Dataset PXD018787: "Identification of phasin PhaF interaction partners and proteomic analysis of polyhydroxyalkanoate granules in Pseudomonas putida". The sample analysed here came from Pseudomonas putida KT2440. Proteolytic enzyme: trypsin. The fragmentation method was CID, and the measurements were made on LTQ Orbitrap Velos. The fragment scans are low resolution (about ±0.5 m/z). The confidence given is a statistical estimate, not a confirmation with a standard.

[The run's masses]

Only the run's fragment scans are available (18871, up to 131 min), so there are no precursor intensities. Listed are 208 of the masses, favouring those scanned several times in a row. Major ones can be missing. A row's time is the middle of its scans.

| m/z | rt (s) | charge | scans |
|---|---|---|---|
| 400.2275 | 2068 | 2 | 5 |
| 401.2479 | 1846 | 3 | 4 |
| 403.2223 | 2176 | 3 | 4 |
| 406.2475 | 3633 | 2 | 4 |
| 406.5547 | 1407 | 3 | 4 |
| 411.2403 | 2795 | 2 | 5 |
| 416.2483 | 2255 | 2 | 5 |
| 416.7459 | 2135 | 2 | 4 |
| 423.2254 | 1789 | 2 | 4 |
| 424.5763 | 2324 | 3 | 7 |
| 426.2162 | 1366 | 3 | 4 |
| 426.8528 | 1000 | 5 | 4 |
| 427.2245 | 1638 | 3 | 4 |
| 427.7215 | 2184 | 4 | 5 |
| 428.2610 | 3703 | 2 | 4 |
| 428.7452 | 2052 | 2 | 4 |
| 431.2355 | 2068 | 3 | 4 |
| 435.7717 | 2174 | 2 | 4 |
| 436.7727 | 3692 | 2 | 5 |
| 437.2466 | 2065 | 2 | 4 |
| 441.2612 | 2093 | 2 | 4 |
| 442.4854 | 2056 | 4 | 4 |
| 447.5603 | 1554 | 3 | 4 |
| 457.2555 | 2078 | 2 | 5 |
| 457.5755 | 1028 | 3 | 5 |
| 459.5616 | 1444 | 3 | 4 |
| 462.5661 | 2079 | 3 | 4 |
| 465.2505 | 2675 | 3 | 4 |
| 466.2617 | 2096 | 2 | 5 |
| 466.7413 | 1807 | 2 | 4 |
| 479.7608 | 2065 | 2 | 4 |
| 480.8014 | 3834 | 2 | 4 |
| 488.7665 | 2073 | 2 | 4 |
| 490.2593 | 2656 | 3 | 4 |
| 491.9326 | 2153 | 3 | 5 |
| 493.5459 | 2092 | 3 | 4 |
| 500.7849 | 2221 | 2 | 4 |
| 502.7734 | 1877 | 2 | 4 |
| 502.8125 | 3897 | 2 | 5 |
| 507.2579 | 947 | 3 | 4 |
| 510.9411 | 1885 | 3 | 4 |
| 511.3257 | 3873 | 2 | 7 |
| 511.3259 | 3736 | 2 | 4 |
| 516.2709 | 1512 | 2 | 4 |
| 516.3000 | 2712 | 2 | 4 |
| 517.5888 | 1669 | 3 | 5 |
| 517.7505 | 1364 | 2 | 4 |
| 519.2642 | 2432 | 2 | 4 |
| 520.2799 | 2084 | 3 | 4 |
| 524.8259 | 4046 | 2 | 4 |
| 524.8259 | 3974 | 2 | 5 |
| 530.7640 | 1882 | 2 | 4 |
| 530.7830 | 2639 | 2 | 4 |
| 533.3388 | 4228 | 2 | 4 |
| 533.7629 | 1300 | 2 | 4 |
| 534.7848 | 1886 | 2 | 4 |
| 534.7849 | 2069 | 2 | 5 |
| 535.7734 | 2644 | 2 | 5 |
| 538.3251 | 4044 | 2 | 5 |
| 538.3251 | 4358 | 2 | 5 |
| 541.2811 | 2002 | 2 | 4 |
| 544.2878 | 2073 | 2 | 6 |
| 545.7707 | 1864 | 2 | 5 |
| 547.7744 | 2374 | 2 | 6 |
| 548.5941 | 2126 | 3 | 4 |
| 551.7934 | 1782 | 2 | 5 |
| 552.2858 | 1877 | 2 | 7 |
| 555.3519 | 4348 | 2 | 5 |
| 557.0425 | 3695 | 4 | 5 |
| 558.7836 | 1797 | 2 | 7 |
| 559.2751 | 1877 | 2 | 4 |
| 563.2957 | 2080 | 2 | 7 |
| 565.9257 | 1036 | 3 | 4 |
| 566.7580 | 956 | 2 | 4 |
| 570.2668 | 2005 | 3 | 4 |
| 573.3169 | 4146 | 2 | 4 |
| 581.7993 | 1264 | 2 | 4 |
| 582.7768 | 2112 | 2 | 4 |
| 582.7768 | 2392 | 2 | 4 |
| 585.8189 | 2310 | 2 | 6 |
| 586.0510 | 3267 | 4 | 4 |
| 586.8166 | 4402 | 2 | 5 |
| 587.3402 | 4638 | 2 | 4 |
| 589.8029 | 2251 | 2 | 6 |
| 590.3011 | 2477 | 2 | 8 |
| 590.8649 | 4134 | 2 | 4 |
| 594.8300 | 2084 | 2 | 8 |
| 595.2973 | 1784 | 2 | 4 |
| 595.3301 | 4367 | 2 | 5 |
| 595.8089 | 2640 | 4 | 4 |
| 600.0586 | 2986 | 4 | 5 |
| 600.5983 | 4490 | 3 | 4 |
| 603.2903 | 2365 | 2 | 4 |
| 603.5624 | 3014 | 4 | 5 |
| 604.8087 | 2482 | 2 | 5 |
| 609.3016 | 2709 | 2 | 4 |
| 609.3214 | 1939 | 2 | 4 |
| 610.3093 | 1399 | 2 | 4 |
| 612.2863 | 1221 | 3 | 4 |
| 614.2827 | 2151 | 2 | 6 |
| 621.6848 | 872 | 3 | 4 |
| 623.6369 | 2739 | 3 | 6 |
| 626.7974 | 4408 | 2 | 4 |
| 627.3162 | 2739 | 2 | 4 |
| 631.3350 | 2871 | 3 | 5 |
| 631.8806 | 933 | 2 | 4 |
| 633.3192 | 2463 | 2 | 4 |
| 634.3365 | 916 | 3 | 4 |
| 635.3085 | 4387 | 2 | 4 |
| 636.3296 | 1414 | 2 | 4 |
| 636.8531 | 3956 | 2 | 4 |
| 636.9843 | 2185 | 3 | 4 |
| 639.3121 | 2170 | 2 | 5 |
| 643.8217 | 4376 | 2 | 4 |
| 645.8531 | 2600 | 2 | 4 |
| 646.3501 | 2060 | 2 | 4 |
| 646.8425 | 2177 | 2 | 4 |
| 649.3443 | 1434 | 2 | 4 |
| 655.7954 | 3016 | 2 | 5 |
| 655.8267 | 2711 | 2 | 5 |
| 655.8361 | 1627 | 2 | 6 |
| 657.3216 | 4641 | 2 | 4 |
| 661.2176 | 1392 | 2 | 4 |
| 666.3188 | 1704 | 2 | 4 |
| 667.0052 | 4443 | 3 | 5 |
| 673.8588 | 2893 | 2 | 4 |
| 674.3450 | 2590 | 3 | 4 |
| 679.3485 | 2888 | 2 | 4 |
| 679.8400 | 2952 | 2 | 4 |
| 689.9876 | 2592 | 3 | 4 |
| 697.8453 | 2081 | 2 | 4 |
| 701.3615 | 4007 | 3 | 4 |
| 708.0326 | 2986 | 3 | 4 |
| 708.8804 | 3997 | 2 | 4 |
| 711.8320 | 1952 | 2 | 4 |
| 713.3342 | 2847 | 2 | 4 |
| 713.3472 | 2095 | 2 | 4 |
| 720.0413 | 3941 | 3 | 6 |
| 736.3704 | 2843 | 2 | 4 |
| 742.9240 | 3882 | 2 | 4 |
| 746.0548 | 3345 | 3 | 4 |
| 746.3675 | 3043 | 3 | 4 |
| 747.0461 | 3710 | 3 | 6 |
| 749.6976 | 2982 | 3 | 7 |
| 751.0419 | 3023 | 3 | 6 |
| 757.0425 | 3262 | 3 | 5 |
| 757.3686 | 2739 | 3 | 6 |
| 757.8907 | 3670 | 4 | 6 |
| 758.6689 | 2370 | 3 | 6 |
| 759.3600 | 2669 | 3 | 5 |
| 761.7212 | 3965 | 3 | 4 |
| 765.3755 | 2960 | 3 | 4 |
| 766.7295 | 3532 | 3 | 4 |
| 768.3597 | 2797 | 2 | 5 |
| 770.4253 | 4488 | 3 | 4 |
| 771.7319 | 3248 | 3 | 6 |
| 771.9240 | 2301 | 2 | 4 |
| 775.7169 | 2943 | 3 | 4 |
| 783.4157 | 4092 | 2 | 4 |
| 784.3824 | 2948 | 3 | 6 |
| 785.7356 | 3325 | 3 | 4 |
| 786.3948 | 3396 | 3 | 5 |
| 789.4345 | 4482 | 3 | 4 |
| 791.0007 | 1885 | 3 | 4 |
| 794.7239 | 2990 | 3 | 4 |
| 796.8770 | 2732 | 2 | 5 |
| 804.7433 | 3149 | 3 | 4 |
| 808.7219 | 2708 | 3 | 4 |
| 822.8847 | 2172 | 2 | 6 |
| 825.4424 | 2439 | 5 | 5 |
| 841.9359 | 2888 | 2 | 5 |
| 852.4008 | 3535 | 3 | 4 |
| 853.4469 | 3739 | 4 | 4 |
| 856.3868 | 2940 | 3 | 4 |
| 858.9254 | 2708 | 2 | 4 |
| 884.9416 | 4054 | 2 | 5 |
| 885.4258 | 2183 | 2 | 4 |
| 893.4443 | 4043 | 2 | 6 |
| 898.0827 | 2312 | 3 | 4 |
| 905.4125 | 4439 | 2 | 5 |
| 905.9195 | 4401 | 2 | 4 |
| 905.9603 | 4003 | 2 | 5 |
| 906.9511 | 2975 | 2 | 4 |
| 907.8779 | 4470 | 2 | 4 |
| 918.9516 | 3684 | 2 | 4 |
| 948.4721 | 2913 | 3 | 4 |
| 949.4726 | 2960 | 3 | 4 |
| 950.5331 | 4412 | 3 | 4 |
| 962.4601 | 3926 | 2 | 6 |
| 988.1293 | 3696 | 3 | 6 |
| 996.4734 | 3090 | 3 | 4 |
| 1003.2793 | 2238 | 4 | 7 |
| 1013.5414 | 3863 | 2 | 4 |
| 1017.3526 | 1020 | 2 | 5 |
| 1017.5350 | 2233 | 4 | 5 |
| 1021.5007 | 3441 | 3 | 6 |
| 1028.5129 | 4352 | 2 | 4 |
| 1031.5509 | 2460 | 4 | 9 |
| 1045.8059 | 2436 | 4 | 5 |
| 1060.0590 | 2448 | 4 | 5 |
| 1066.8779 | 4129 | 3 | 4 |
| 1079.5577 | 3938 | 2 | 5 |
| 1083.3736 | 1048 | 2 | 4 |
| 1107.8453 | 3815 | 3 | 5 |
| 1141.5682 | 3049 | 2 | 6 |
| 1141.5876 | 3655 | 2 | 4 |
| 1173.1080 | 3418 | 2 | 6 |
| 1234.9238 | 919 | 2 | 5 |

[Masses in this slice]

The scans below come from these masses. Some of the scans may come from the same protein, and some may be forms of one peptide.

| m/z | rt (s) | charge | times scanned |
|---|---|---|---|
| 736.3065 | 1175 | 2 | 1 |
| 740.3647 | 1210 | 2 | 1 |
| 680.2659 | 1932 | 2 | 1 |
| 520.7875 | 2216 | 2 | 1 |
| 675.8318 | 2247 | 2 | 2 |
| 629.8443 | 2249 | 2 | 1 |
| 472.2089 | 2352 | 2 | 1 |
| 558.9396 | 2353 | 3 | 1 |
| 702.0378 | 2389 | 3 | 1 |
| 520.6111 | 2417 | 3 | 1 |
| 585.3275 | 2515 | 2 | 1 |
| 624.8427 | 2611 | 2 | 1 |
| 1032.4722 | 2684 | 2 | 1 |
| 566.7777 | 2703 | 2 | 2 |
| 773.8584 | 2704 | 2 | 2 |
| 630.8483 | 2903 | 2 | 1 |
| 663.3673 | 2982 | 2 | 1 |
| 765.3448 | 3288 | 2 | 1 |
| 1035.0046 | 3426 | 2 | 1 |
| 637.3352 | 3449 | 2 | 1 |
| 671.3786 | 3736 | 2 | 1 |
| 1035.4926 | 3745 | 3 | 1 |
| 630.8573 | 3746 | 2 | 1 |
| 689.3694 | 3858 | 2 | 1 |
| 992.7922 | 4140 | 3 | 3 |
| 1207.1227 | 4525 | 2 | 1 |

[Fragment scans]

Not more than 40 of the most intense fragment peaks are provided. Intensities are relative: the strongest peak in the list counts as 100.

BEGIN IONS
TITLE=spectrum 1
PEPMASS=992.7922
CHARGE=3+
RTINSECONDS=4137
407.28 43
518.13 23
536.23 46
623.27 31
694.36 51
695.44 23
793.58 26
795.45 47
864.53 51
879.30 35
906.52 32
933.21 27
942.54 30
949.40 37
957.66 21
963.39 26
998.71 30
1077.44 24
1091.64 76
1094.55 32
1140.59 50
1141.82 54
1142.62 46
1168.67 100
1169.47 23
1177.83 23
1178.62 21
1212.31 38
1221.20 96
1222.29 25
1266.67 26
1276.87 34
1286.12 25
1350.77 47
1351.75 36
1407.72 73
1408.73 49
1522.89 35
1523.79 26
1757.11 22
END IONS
Labelled peaks: 407.28: y3 +PYK | 536.23: y4 +E | 623.27: y5 +S | 694.36: y6 +A | 795.45: y7 +T | 1094.55: y9 +LW | 1077.44: b12 | 1407.72: b16 | 906.52: b20^2 | 998.71: b22^2 +AL | 1091.64: b23^2 +W | 1141.82: b24^2 +T | 1177.83: b25^2 +A | 1221.20: b26^2 +S | 963.39: y8-H2O | 933.21: b21-H2O^2 | 1168.67: b25-H2O^2 | 1212.31: b26-H2O^2 | 1276.87: b27-H2O^2 | 695.44: y6 isotope | 1408.73: b16 isotope
Hits:
- DASGDPSSSTATGTATYLGAALWTASEPYK | strong, 90%

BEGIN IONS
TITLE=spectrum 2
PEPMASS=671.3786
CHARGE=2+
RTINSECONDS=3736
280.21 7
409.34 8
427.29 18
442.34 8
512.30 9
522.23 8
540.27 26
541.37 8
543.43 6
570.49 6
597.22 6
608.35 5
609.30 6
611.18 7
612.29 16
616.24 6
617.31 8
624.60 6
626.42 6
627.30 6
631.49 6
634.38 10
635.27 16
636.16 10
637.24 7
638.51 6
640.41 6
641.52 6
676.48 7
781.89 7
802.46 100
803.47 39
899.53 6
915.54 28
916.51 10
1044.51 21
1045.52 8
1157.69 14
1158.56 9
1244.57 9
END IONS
Labelled peaks: 634.38: y5 | 802.46: y7 +PA | 915.54: y8 +I | 427.29: b4 | 540.27: b5 +I | 617.31: y5-NH3 | 409.34: b4-H2O | 522.23: b5-H2O | 512.30: a5 | 609.30: a6 | 541.37: b5 isotope | 803.47: y7 isotope | 916.51: y8 isotope
Hits:
- VQQAIPAPLNYK | moderate, 75%

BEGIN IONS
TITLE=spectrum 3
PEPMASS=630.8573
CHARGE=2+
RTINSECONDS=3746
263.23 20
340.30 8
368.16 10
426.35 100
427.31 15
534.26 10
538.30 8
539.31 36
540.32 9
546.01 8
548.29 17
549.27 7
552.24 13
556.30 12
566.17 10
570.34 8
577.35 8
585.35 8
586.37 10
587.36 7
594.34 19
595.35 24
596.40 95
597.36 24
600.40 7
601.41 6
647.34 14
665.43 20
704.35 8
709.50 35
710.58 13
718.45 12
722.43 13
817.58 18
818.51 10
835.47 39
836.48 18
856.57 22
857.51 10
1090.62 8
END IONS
Labelled peaks: 426.35: y4 | 539.31: y5 +L | 596.40: y6 +G | 709.50: y7 +L | 856.57: y8 +F | 1090.62: y10 +SF | 546.01: y10^2 | 595.35: y11^2 +V | 552.24: b5 | 665.43: b6 +L | 722.43: b7 +G | 835.47: b8 +L | 586.37: y11-H2O^2 | 534.26: b5-H2O | 647.34: b6-H2O | 704.35: b7-H2O | 817.58: b8-H2O | 427.31: y4 isotope | 540.32: y5 isotope | 597.36: y6 isotope | 710.58: y7 isotope | 818.51: b8-H2O isotope | 836.48: b8 isotope | 857.51: y8 isotope
Hits:
- AVSFFLGLPGPR | very strong, 99%

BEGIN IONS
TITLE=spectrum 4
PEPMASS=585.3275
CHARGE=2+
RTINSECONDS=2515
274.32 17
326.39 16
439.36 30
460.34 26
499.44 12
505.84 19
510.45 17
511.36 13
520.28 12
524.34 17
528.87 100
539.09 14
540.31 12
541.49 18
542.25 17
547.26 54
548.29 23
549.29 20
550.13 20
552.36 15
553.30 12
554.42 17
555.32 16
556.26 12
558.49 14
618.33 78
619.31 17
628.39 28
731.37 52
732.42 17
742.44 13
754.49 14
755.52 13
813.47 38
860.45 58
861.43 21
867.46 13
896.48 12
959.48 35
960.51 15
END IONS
Labelled peaks: 460.34: y4 | 547.26: y5 +S | 618.33: y6 +A | 731.37: y7 +L | 860.45: y8 +E | 959.48: y9 +V | 528.87: y10^2 +P | 439.36: b4 | 552.36: b5 +L | 896.48: b9 | 524.34: a5 | 274.32: y2 or y5^2 | 548.29: y5 isotope | 619.31: y6 isotope | 732.42: y7 isotope | 861.43: y8 isotope | 960.51: y9 isotope
Hits:
- LPVELASGEVR | very strong, 99%

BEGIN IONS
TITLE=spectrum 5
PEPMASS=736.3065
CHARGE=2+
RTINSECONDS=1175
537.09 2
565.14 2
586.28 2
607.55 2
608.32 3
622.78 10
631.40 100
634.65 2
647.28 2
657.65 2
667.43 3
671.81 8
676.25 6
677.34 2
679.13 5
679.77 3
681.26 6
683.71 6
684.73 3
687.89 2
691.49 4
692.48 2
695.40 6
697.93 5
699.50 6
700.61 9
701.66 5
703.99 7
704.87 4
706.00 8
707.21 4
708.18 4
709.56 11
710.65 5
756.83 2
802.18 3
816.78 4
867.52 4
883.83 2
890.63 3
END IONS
Labelled peaks: nothing assigned
Hits: no confident match

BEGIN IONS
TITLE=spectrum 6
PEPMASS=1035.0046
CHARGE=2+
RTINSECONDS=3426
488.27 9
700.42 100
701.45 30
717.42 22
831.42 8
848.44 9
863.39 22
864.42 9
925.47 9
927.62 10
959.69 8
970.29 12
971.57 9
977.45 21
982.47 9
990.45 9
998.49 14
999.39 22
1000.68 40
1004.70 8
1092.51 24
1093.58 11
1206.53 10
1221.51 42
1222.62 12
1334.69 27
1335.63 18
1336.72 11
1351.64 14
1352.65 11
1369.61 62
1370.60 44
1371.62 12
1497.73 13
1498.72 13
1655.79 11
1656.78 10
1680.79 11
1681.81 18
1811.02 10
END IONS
Labelled peaks: 488.27: y4 | 700.42: y6 +PD | 863.39: y7 +Y | 1221.51: y10 +EDN | 1334.69: y11 +L | 1497.73: y12 +Y | 1655.79: y14 +GT | 848.44: b8 | 1206.53: b11 +EDN | 1369.61: b12 +Y | 1680.79: b15 +PDV | 717.42: b7-H2O | 831.42: b8-NH3 | 1351.64: b12-H2O | 977.45: y8 or b9 | 1092.51: y9 or b10 | 701.45: y6 isotope | 864.42: y7 isotope | 1222.62: y10 isotope | 1335.63: y11 isotope | 1352.65: b12-H2O isotope | 1370.60: b12 isotope | 1498.72: y12 isotope | 1656.78: y14 isotope
Hits:
- [Carbamidomethyl]-ATLAGTYLEDNYPDVEIK | weak, 40%

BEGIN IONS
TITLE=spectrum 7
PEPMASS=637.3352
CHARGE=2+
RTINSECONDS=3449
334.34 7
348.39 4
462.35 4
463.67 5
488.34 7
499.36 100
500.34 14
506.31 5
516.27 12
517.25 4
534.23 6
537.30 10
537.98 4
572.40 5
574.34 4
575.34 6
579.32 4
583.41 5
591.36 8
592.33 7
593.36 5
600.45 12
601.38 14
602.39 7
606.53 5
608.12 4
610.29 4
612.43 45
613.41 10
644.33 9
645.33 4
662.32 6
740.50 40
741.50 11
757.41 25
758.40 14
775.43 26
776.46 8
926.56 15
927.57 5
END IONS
Labelled peaks: 499.36: y4 | 612.43: y5 +L | 740.50: y6 +Q | 926.56: y7 +W | 537.30: y8^2 +F | 534.23: b4 | 662.32: b5 +Q | 775.43: b6 +L | 516.27: b4-H2O | 644.33: b5-H2O | 757.41: b6-H2O | 506.31: a4 | 500.34: y4 isotope | 613.41: y5 isotope | 741.50: y6 isotope | 776.46: b6 isotope | 927.57: y7 isotope
Hits:
- EAFWQLPQVR | very strong, 99%

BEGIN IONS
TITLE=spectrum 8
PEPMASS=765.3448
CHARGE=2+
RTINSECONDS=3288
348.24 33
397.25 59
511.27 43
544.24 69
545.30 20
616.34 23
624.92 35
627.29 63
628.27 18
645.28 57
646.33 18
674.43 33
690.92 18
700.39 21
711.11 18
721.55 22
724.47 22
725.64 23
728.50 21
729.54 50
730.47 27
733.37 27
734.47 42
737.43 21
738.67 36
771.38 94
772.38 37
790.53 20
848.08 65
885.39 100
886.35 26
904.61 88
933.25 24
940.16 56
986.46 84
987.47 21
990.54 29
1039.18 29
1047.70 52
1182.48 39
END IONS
Labelled peaks: 348.24: y3 +SNK | 511.27: y4 +Y | 771.38: y6 +PY | 885.39: y7 +N | 986.46: y8 +T | 624.92: y10^2 +DF | 397.25: b4 | 544.24: b5 +F | 645.28: b6 +T | 1182.48: b10 | 627.29: b6-H2O | 674.43: y5 or y11^2 | 545.30: b5 isotope | 646.33: b6 isotope | 772.38: y6 isotope | 886.35: y7 isotope | 987.47: y8 isotope
Hits:
- [Gln->pyro-Glu]-QAVDFTNPYYSNK | very strong, 99%

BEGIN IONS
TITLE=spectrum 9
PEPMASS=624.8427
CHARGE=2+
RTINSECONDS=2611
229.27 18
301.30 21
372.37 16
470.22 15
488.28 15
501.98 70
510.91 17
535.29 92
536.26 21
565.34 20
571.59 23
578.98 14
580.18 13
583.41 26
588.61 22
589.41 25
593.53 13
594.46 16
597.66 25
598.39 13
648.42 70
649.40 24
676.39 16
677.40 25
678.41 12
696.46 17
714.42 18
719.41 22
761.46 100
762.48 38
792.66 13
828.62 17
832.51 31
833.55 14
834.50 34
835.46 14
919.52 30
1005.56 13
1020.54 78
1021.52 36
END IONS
Labelled peaks: 301.30: y3 +GPK | 372.37: y4 +A | 535.29: y5 +Y | 648.42: y6 +L | 761.46: y7 +L | 832.51: y8 +A | 919.52: y9 +S | 1020.54: y10 +T | 510.91: y10^2 | 229.27: b2 +VE | 488.28: b5 +TSA | 714.42: b7 +LL | 1005.56: b10 +YAG | 501.98: y10-H2O^2 | 470.22: b5-H2O | 583.41: b6-H2O | 696.46: b7-H2O | 536.26: y5 isotope | 649.40: y6 isotope | 762.48: y7 isotope | 833.55: y8 isotope | 1021.52: y10 isotope
Hits:
- VETSALLYAGPK | very strong, 99%

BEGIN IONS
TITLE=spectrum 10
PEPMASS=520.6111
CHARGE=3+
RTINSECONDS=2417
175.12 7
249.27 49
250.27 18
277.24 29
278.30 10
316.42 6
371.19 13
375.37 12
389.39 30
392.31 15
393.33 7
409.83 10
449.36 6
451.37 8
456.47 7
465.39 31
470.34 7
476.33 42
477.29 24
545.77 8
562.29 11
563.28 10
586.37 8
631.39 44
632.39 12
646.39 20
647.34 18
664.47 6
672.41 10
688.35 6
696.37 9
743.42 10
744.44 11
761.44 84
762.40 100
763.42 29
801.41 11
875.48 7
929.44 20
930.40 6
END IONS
Labelled peaks: 175.12: y1 +R | 389.39: y3 +TL | 631.39: y5 +IE | 316.42: y5^2 | 545.77: y9^2 | 470.34: b4 | 672.41: b6 +SD | 801.41: b7 +E | 929.44: b8 +Q | 465.39: b8^2 | 586.37: b10^2 +IE | 392.31: b7-H2O^2 | 456.47: b8-H2O^2 | 371.19: y6-H2O^2 or y3-H2O | 632.39: y5 isotope | 930.40: b8 isotope
Hits:
- IKDLSDEQIETLR | very strong, 99%

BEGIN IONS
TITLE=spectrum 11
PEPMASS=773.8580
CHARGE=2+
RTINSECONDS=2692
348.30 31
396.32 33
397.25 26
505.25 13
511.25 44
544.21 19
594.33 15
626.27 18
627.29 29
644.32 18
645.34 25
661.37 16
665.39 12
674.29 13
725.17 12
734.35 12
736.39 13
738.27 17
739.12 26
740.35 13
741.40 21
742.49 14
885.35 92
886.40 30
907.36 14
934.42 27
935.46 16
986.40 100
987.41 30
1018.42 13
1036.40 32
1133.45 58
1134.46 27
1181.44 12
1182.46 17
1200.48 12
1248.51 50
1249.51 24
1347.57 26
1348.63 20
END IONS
Compared with scan 8, this peptide measures about 17.03 Da heavier. Recurring here: that scan's y3, y4, y7 and y8.
Labelled peaks: 348.30: y3 +SNK | 511.25: y4 +Y | 674.29: y5 +Y | 885.35: y7 +NP | 986.40: y8 +T | 1133.45: y9 +F | 1248.51: y10 +D | 1347.57: y11 +V | 1036.40: b9 | 665.39: y11-H2O^2 | 544.21: b5-NH3 | 644.32: b6-H2O | 1018.42: b9-H2O | 1181.44: b10-H2O | 1182.46: b10-NH3 | 886.40: y7 isotope | 987.41: y8 isotope | 1134.46: y9 isotope | 1249.51: y10 isotope | 1348.63: y11 isotope
Hits:
- QAVDFTNPYYSNK | strong, 95%

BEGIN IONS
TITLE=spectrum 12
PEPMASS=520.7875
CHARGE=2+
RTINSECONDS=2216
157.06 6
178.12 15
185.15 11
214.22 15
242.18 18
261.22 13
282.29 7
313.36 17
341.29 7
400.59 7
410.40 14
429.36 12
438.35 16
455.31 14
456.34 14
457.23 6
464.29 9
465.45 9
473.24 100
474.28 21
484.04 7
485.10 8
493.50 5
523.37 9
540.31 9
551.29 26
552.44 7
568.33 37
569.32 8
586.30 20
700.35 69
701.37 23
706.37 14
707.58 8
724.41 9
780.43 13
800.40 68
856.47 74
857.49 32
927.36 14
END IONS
Labelled peaks: 261.22: y2 +NK | 473.24: y4 +PD | 586.30: y5 +I | 700.35: y6 +N | 856.47: y8 +GV | 927.36: y9 +A | 464.29: y9^2 | 185.15: b2 +IA | 242.18: b3 +G | 341.29: b4 +V | 455.31: b5 +N | 568.33: b6 +I | 780.43: b8 +PD | 551.29: b6-NH3 | 157.06: a2 | 214.22: a3 | 474.28: y4 isotope | 552.44: b6-NH3 isotope | 701.37: y6 isotope | 857.49: y8 isotope
Hits:
- IAGVNIPDNK | very strong, 99%

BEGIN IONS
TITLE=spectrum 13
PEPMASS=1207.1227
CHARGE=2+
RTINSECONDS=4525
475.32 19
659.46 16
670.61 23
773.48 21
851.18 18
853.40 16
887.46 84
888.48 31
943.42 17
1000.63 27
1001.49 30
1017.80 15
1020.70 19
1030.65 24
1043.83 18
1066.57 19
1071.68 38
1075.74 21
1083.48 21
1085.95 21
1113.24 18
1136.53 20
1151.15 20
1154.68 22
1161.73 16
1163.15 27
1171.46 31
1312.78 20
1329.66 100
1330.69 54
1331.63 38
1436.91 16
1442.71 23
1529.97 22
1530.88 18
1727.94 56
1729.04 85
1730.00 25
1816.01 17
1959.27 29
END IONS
Labelled peaks: 475.32: y5 | 659.46: y7 +AL | 773.48: y8 +N | 887.46: y9 +N | 1000.63: y10 +I | 1071.68: y11 +A | 1329.66: y13 +EE | 1442.71: y14 +I | 1529.97: y15 +S | 1727.94: y17 +PT | 1959.27: y20 +GSS | 1312.78: y13-NH3 | 1020.70: y21-H2O^2 | 1066.57: b11-H2O | 943.42: a10 | 888.48: y9 isotope | 1330.69: y13 isotope | 1530.88: y15 isotope
Hits:
- IELVGSSPTSIEEAINNALAEAGK | very strong, 99%

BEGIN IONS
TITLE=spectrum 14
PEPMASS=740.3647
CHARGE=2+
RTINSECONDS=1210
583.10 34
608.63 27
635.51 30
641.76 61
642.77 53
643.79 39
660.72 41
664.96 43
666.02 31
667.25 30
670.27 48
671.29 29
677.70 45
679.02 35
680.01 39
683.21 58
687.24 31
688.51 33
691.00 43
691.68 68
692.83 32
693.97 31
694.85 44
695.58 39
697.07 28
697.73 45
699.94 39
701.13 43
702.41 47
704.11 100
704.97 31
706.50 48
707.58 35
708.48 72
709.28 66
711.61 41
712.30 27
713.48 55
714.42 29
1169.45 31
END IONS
Labelled peaks: 670.27: y6 | 1169.45: y11 | 697.07: b7 | 583.10: y5 or b6
Hits:
- [Carbamidomethyl]-GPVTGNNISHANNK | very weak, 35%

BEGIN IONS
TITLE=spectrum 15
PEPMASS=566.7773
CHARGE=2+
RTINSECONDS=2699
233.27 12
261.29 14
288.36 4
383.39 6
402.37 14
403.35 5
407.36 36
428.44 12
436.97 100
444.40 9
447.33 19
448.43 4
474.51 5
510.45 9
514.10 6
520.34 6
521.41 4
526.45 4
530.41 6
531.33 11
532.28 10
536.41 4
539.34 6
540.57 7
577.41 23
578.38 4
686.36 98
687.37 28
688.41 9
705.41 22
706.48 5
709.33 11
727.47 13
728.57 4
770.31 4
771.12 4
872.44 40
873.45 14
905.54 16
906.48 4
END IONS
Labelled peaks: 686.36: y6 | 872.44: y7 +W | 436.97: y7^2 | 510.45: y8^2 +F | 261.29: b2 +IF | 447.33: b3 +W | 526.45: b4-H2O | 233.27: a2 | 448.43: b3 isotope | 687.37: y6 isotope | 873.45: y7 isotope
Hits:
- IFWPNQGDR | strong, 90%

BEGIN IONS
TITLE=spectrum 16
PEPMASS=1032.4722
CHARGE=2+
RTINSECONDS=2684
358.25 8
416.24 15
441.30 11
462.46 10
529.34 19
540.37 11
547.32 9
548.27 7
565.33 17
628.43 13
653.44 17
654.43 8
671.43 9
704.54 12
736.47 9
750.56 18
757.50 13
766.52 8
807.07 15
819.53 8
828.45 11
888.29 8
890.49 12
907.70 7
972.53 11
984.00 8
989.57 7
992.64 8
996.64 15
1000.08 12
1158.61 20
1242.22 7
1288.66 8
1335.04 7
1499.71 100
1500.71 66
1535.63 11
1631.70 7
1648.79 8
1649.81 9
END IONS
Labelled peaks: 416.24: y4 | 529.34: y5 +L | 628.43: y6 +V | 757.50: y7 +E | 828.45: y8 +A | 972.53: y10 +GS | 1158.61: y12 +EG | 1499.71: y15 +PDE | 750.56: y15^2 | 807.07: y16^2 +L | 907.70: y18^2 +SN | 565.33: b5 | 1535.63: b15 | 1648.79: b16 +L | 547.32: b5-H2O | 888.29: b8-H2O | 1631.70: b16-NH3 | 1500.71: y15 isotope | 1649.81: b16 isotope
Hits:
- SYSNLPDEEGGSAEVLGPSR | very strong, 99%

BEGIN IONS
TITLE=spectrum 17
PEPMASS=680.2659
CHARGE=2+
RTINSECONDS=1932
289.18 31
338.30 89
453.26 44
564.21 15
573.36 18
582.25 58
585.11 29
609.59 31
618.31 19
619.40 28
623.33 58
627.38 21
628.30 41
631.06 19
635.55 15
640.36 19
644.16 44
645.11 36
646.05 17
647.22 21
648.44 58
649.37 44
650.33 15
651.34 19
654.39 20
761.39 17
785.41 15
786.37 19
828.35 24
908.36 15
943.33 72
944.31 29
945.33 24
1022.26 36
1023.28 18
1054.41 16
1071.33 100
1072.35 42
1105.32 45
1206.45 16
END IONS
Labelled peaks: nothing assigned
Hits: no peptide assigned

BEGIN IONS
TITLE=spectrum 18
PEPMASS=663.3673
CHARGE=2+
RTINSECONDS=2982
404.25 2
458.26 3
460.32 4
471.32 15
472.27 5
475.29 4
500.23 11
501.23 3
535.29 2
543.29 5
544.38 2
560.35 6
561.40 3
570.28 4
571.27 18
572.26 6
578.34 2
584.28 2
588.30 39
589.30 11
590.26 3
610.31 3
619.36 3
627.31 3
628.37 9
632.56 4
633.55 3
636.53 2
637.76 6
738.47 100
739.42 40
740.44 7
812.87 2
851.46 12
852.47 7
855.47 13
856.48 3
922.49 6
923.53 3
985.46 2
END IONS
Labelled peaks: 471.32: y5 | 584.28: y6 +L | 738.47: y8 +PG | 851.46: y9 +L | 922.49: y10 +A | 404.25: b4 | 475.29: b5 +A | 588.30: b6 +L | 855.47: b9 +PGL | 458.26: b5-NH3 | 570.28: b6-H2O | 571.27: b6-NH3 | 560.35: a6 | 472.27: y5 isotope | 572.26: b6-NH3 isotope | 589.30: b6 isotope | 739.42: y8 isotope | 852.47: y9 isotope | 856.48: b9 isotope | 923.53: y10 isotope
Hits:
- GFAQALPGLPAGAR | strong, 90%

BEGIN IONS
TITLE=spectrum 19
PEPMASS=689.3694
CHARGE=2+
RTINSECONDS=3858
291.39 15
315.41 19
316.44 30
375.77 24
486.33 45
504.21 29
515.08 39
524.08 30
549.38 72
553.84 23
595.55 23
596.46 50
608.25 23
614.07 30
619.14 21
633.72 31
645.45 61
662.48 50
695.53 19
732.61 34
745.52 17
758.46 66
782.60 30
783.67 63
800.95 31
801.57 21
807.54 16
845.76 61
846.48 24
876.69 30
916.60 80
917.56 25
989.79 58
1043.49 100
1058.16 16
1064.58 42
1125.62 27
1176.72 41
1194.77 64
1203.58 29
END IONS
Labelled peaks: 504.21: y4 | 732.61: y6 +DL | 845.76: y7 +L | 916.60: y8 +A | 1176.72: y10 +IF | 315.41: b3 +NSI | 1203.58: b11 | 846.48: a8 | 917.56: y8 isotope
Hits:
- NSIFALDLIDTR | very strong, 98%

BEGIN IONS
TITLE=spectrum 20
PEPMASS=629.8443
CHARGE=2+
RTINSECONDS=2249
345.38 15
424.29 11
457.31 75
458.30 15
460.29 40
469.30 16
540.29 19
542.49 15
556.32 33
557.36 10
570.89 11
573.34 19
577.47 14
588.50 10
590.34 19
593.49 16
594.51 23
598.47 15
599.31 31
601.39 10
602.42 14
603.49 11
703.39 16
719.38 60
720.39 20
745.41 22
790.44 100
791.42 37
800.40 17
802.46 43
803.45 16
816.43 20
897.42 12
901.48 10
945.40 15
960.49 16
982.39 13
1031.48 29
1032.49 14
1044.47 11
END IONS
Labelled peaks: 457.31: y4 | 556.32: y5 +V | 719.38: y6 +Y | 790.44: y7 +A | 960.49: y9 +GI | 1031.48: y10 +A | 469.30: b5 | 540.29: b6 +A | 703.39: b7 +Y | 802.46: b8 +V | 458.30: y4 isotope | 557.36: y5 isotope | 720.39: y6 isotope | 791.42: y7 isotope | 803.45: b8 isotope | 1032.49: y10 isotope
Hits:
- VQAGIAYVPQGR | very strong, 99%

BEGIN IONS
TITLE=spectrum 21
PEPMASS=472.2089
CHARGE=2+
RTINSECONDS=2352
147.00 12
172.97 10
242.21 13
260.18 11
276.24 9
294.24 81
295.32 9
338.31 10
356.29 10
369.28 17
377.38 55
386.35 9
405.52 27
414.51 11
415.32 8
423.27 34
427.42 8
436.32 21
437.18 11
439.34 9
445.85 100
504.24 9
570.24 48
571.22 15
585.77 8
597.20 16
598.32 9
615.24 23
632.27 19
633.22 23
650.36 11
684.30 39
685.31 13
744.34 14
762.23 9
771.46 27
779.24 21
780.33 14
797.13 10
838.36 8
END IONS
Labelled peaks: 147.00: y1 +K | 294.24: y2 +F | 423.27: y3 +E | 570.24: y4 +F | 684.30: y5 +N | 771.46: y6 +S | 386.35: y6^2 | 172.97: b2 +DG | 260.18: b3 +S | 650.36: b6 +NFE | 276.24: y2-H2O | 377.38: y6-H2O^2 | 242.21: b3-H2O | 356.29: b4-H2O | 504.24: b5-NH3 | 632.27: b6-H2O | 633.22: b6-NH3 | 779.24: b7-H2O | 571.22: y4 isotope | 685.31: y5 isotope
Hits:
- DGSNFEFK | very strong, 99%

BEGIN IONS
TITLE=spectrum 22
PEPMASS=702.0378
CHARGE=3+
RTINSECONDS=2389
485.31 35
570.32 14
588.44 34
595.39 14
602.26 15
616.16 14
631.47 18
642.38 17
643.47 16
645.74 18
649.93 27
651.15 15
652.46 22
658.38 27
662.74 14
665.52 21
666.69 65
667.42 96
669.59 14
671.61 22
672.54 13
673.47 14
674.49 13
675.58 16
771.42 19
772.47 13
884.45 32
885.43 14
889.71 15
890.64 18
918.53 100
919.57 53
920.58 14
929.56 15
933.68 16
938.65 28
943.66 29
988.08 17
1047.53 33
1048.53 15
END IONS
Labelled peaks: 642.38: y6 | 771.42: y7 +E | 884.45: y8 +I | 938.65: y17^2 | 988.08: y18^2 +V | 666.69: b12^2 | 943.66: b17^2 | 885.43: y8 isotope
Hits:
- KVYNQSLTATLIETHGEAK as its M+1 isotope | moderate, 80%

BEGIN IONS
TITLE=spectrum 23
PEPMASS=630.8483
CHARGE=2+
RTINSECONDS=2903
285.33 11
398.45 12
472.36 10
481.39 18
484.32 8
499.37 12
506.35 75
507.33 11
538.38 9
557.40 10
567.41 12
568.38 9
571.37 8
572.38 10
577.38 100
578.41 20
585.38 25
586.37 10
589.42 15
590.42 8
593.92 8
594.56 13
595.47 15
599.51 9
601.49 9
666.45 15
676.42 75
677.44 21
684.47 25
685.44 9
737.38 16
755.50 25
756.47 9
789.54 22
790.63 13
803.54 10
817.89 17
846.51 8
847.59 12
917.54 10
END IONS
Labelled peaks: 506.35: y4 | 577.38: y5 +A | 676.42: y6 +V | 789.54: y7 +L | 917.54: y8 +Q | 472.36: b4 | 585.38: b5 +L | 684.47: b6 +V | 755.50: b7 +A | 567.41: b5-H2O | 666.45: b6-H2O | 557.40: a5 | 507.33: y4 isotope | 578.41: y5 isotope | 586.37: b5 isotope | 677.44: y6 isotope | 685.44: b6 isotope | 756.47: b7 isotope | 790.63: y7 isotope
Hits:
- LTEQLVAPFSR | very strong, 99%

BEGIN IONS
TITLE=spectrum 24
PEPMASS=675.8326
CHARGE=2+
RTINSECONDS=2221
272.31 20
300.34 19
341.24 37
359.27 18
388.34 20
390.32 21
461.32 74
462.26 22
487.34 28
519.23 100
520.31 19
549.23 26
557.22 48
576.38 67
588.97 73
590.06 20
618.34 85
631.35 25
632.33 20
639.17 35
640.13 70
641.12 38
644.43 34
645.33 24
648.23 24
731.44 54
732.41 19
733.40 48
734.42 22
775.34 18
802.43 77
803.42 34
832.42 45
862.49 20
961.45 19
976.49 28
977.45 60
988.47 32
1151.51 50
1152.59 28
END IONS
Labelled peaks: 390.32: y3 +TNR | 519.23: y4 +E | 618.34: y5 +V | 731.44: y6 +L | 802.43: y7 +A | 988.47: y8 +E[Carbamidomethyl] | 1151.51: y9 +Y | 576.38: y9^2 | 549.23: b4 | 733.40: b6 +AL | 832.42: b7 +V | 961.45: b8 +E | 631.35: y10-H2O^2 | 520.31: y4 isotope | 732.41: y6 isotope | 734.42: b6 isotope | 803.42: y7 isotope | 1152.59: y9 isotope
Hits:
- AQYE[Carbamidomethyl]ALVETNR | strong, 90%

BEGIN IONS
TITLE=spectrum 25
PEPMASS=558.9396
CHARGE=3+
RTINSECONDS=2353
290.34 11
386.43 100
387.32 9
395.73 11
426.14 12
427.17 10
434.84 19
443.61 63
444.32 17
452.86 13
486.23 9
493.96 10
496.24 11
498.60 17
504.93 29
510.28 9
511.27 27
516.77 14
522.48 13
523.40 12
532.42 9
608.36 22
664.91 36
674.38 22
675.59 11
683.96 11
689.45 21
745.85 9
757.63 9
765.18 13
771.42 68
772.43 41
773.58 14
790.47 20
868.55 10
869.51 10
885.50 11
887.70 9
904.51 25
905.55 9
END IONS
Against scan 11, the neutral mass is about 128.10 Da heavier. Shared peaks include that scan's y4, y5 and y7.
Labelled peaks: 511.27: y4 | 674.38: y5 +Y | 771.42: y6 +P | 386.43: y6^2 | 885.50: y7 +N | 443.61: y7^2 | 493.96: y8^2 +T | 689.45: b6 | 790.47: b7 +T | 395.73: b7^2 | 904.51: b8 +N | 452.86: b8^2 | 765.18: b13^2 or y13-H2O^2 | 772.43: y6 isotope | 905.55: b8 isotope
Hits:
- KQAVDFTNPYYSNK | very strong, 99%

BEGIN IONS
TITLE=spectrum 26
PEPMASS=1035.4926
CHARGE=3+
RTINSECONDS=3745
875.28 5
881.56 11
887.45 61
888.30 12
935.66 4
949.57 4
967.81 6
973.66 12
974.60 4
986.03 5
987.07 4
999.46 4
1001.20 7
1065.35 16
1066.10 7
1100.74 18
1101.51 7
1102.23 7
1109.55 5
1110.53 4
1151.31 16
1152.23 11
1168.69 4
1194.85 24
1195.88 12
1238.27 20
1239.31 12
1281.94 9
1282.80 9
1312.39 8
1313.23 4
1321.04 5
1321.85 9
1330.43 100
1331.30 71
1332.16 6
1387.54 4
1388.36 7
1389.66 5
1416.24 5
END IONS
Labelled peaks: 1109.55: y9 | 935.66: y17^2 | 986.03: y18^2 +T | 1065.35: y20^2 +TG | 1100.74: y21^2 +A | 1151.31: y22^2 +T | 1194.85: y23^2 +S | 1238.27: y24^2 +S | 1281.94: y25^2 +S | 1330.43: y26^2 +P | 887.45: y26^3 | 973.66: y29^3 +SGD | 1389.66: b16-H2O | 1110.53: y9 isotope
Hits:
- DASGDPSSSTATGTATYLGAALWTASEPYKK | strong, 90%

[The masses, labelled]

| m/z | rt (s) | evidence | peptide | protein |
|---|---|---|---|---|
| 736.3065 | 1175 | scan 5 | unknown | - |
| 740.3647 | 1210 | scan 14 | [Carbamidomethyl]-GPVTGNNISHANNK (only a guess) | rpmB, if the peptide is right |
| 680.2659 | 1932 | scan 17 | unknown | - |
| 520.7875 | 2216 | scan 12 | IAGVNIPDNK | rpsM |
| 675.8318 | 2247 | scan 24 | AQYE[Carbamidomethyl]ALVETNR | - |
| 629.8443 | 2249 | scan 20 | VQAGIAYVPQGR | urtE |
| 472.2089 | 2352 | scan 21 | DGSNFEFK | artJ |
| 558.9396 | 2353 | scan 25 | KQAVDFTNPYYSNK | artJ |
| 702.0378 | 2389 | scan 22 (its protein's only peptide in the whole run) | KVYNQSLTATLIETHGEAK as its M+1 isotope (uncertain) | fbpA, if the peptide is right (rests on one peptide) |
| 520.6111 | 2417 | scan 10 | IKDLSDEQIETLR | rpsM |
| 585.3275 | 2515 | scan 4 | LPVELASGEVR | hmgB |
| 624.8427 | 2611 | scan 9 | VETSALLYAGPK | yidC |
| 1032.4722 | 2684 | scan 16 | SYSNLPDEEGGSAEVLGPSR | zipA |
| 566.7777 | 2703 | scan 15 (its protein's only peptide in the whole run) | IFWPNQGDR | fbpA (rests on one peptide) |
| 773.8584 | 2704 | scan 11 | QAVDFTNPYYSNK | artJ |
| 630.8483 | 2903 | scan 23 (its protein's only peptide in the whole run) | LTEQLVAPFSR | NAD(P)-binding domain-containing protein (Q88QE4) (rests on one peptide) |
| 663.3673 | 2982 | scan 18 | GFAQALPGLPAGAR | Glycosyl transferase (Q88D84) |
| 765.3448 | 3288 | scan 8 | [Gln->pyro-Glu]-QAVDFTNPYYSNK | artJ |
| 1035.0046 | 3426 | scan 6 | [Carbamidomethyl]-ATLAGTYLEDNYPDVEIK (only a guess) | artJ, if the peptide is right |
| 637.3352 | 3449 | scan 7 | EAFWQLPQVR | Glycosyl transferase (Q88D84) |
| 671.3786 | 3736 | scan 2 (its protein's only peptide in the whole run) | VQQAIPAPLNYK (uncertain) | map, if the peptide is right (rests on one peptide) |
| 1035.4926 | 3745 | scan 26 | DASGDPSSSTATGTATYLGAALWTASEPYKK | yidC |
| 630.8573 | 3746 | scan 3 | AVSFFLGLPGPR | zipA |
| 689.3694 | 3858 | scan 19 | NSIFALDLIDTR | vacJ |
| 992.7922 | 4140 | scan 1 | DASGDPSSSTATGTATYLGAALWTASEPYK | yidC |
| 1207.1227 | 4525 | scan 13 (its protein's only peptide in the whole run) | IELVGSSPTSIEEAINNALAEAGK | Dodecin flavoprotein (Q88RP3) (rests on one peptide) |

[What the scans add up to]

- Scans 1, 9 and 26: 3 peptides of Membrane protein insertase YidC (yidC, P0A140). These scans cover residues 220-250 and 318-329 of its 560 residues.
- Scans 3 and 16: 2 peptides of Cell division protein ZipA (zipA, Q88F24). These scans cover residues 42-61 and 230-241 of its 297 residues.
- Scans 7 and 18: 2 peptides of Glycosyl transferase (PP_4943, Q88D84). These scans cover residues 216-229 and 361-370 of its 376 residues.
- Scans 8, 11, 21 and 25: 3 peptides of L-arginine ABC transporter-periplasmic binding subunit (artJ, Q88R52). These scans cover residues 99-112 and 192-199 of its 250 residues. Scan 6 may belong here too.
- Scans 10 and 12: 2 peptides of Small ribosomal subunit protein uS13 (rpsM, Q88QL3). These scans cover residues 4-13 and 45-57 of its 118 residues.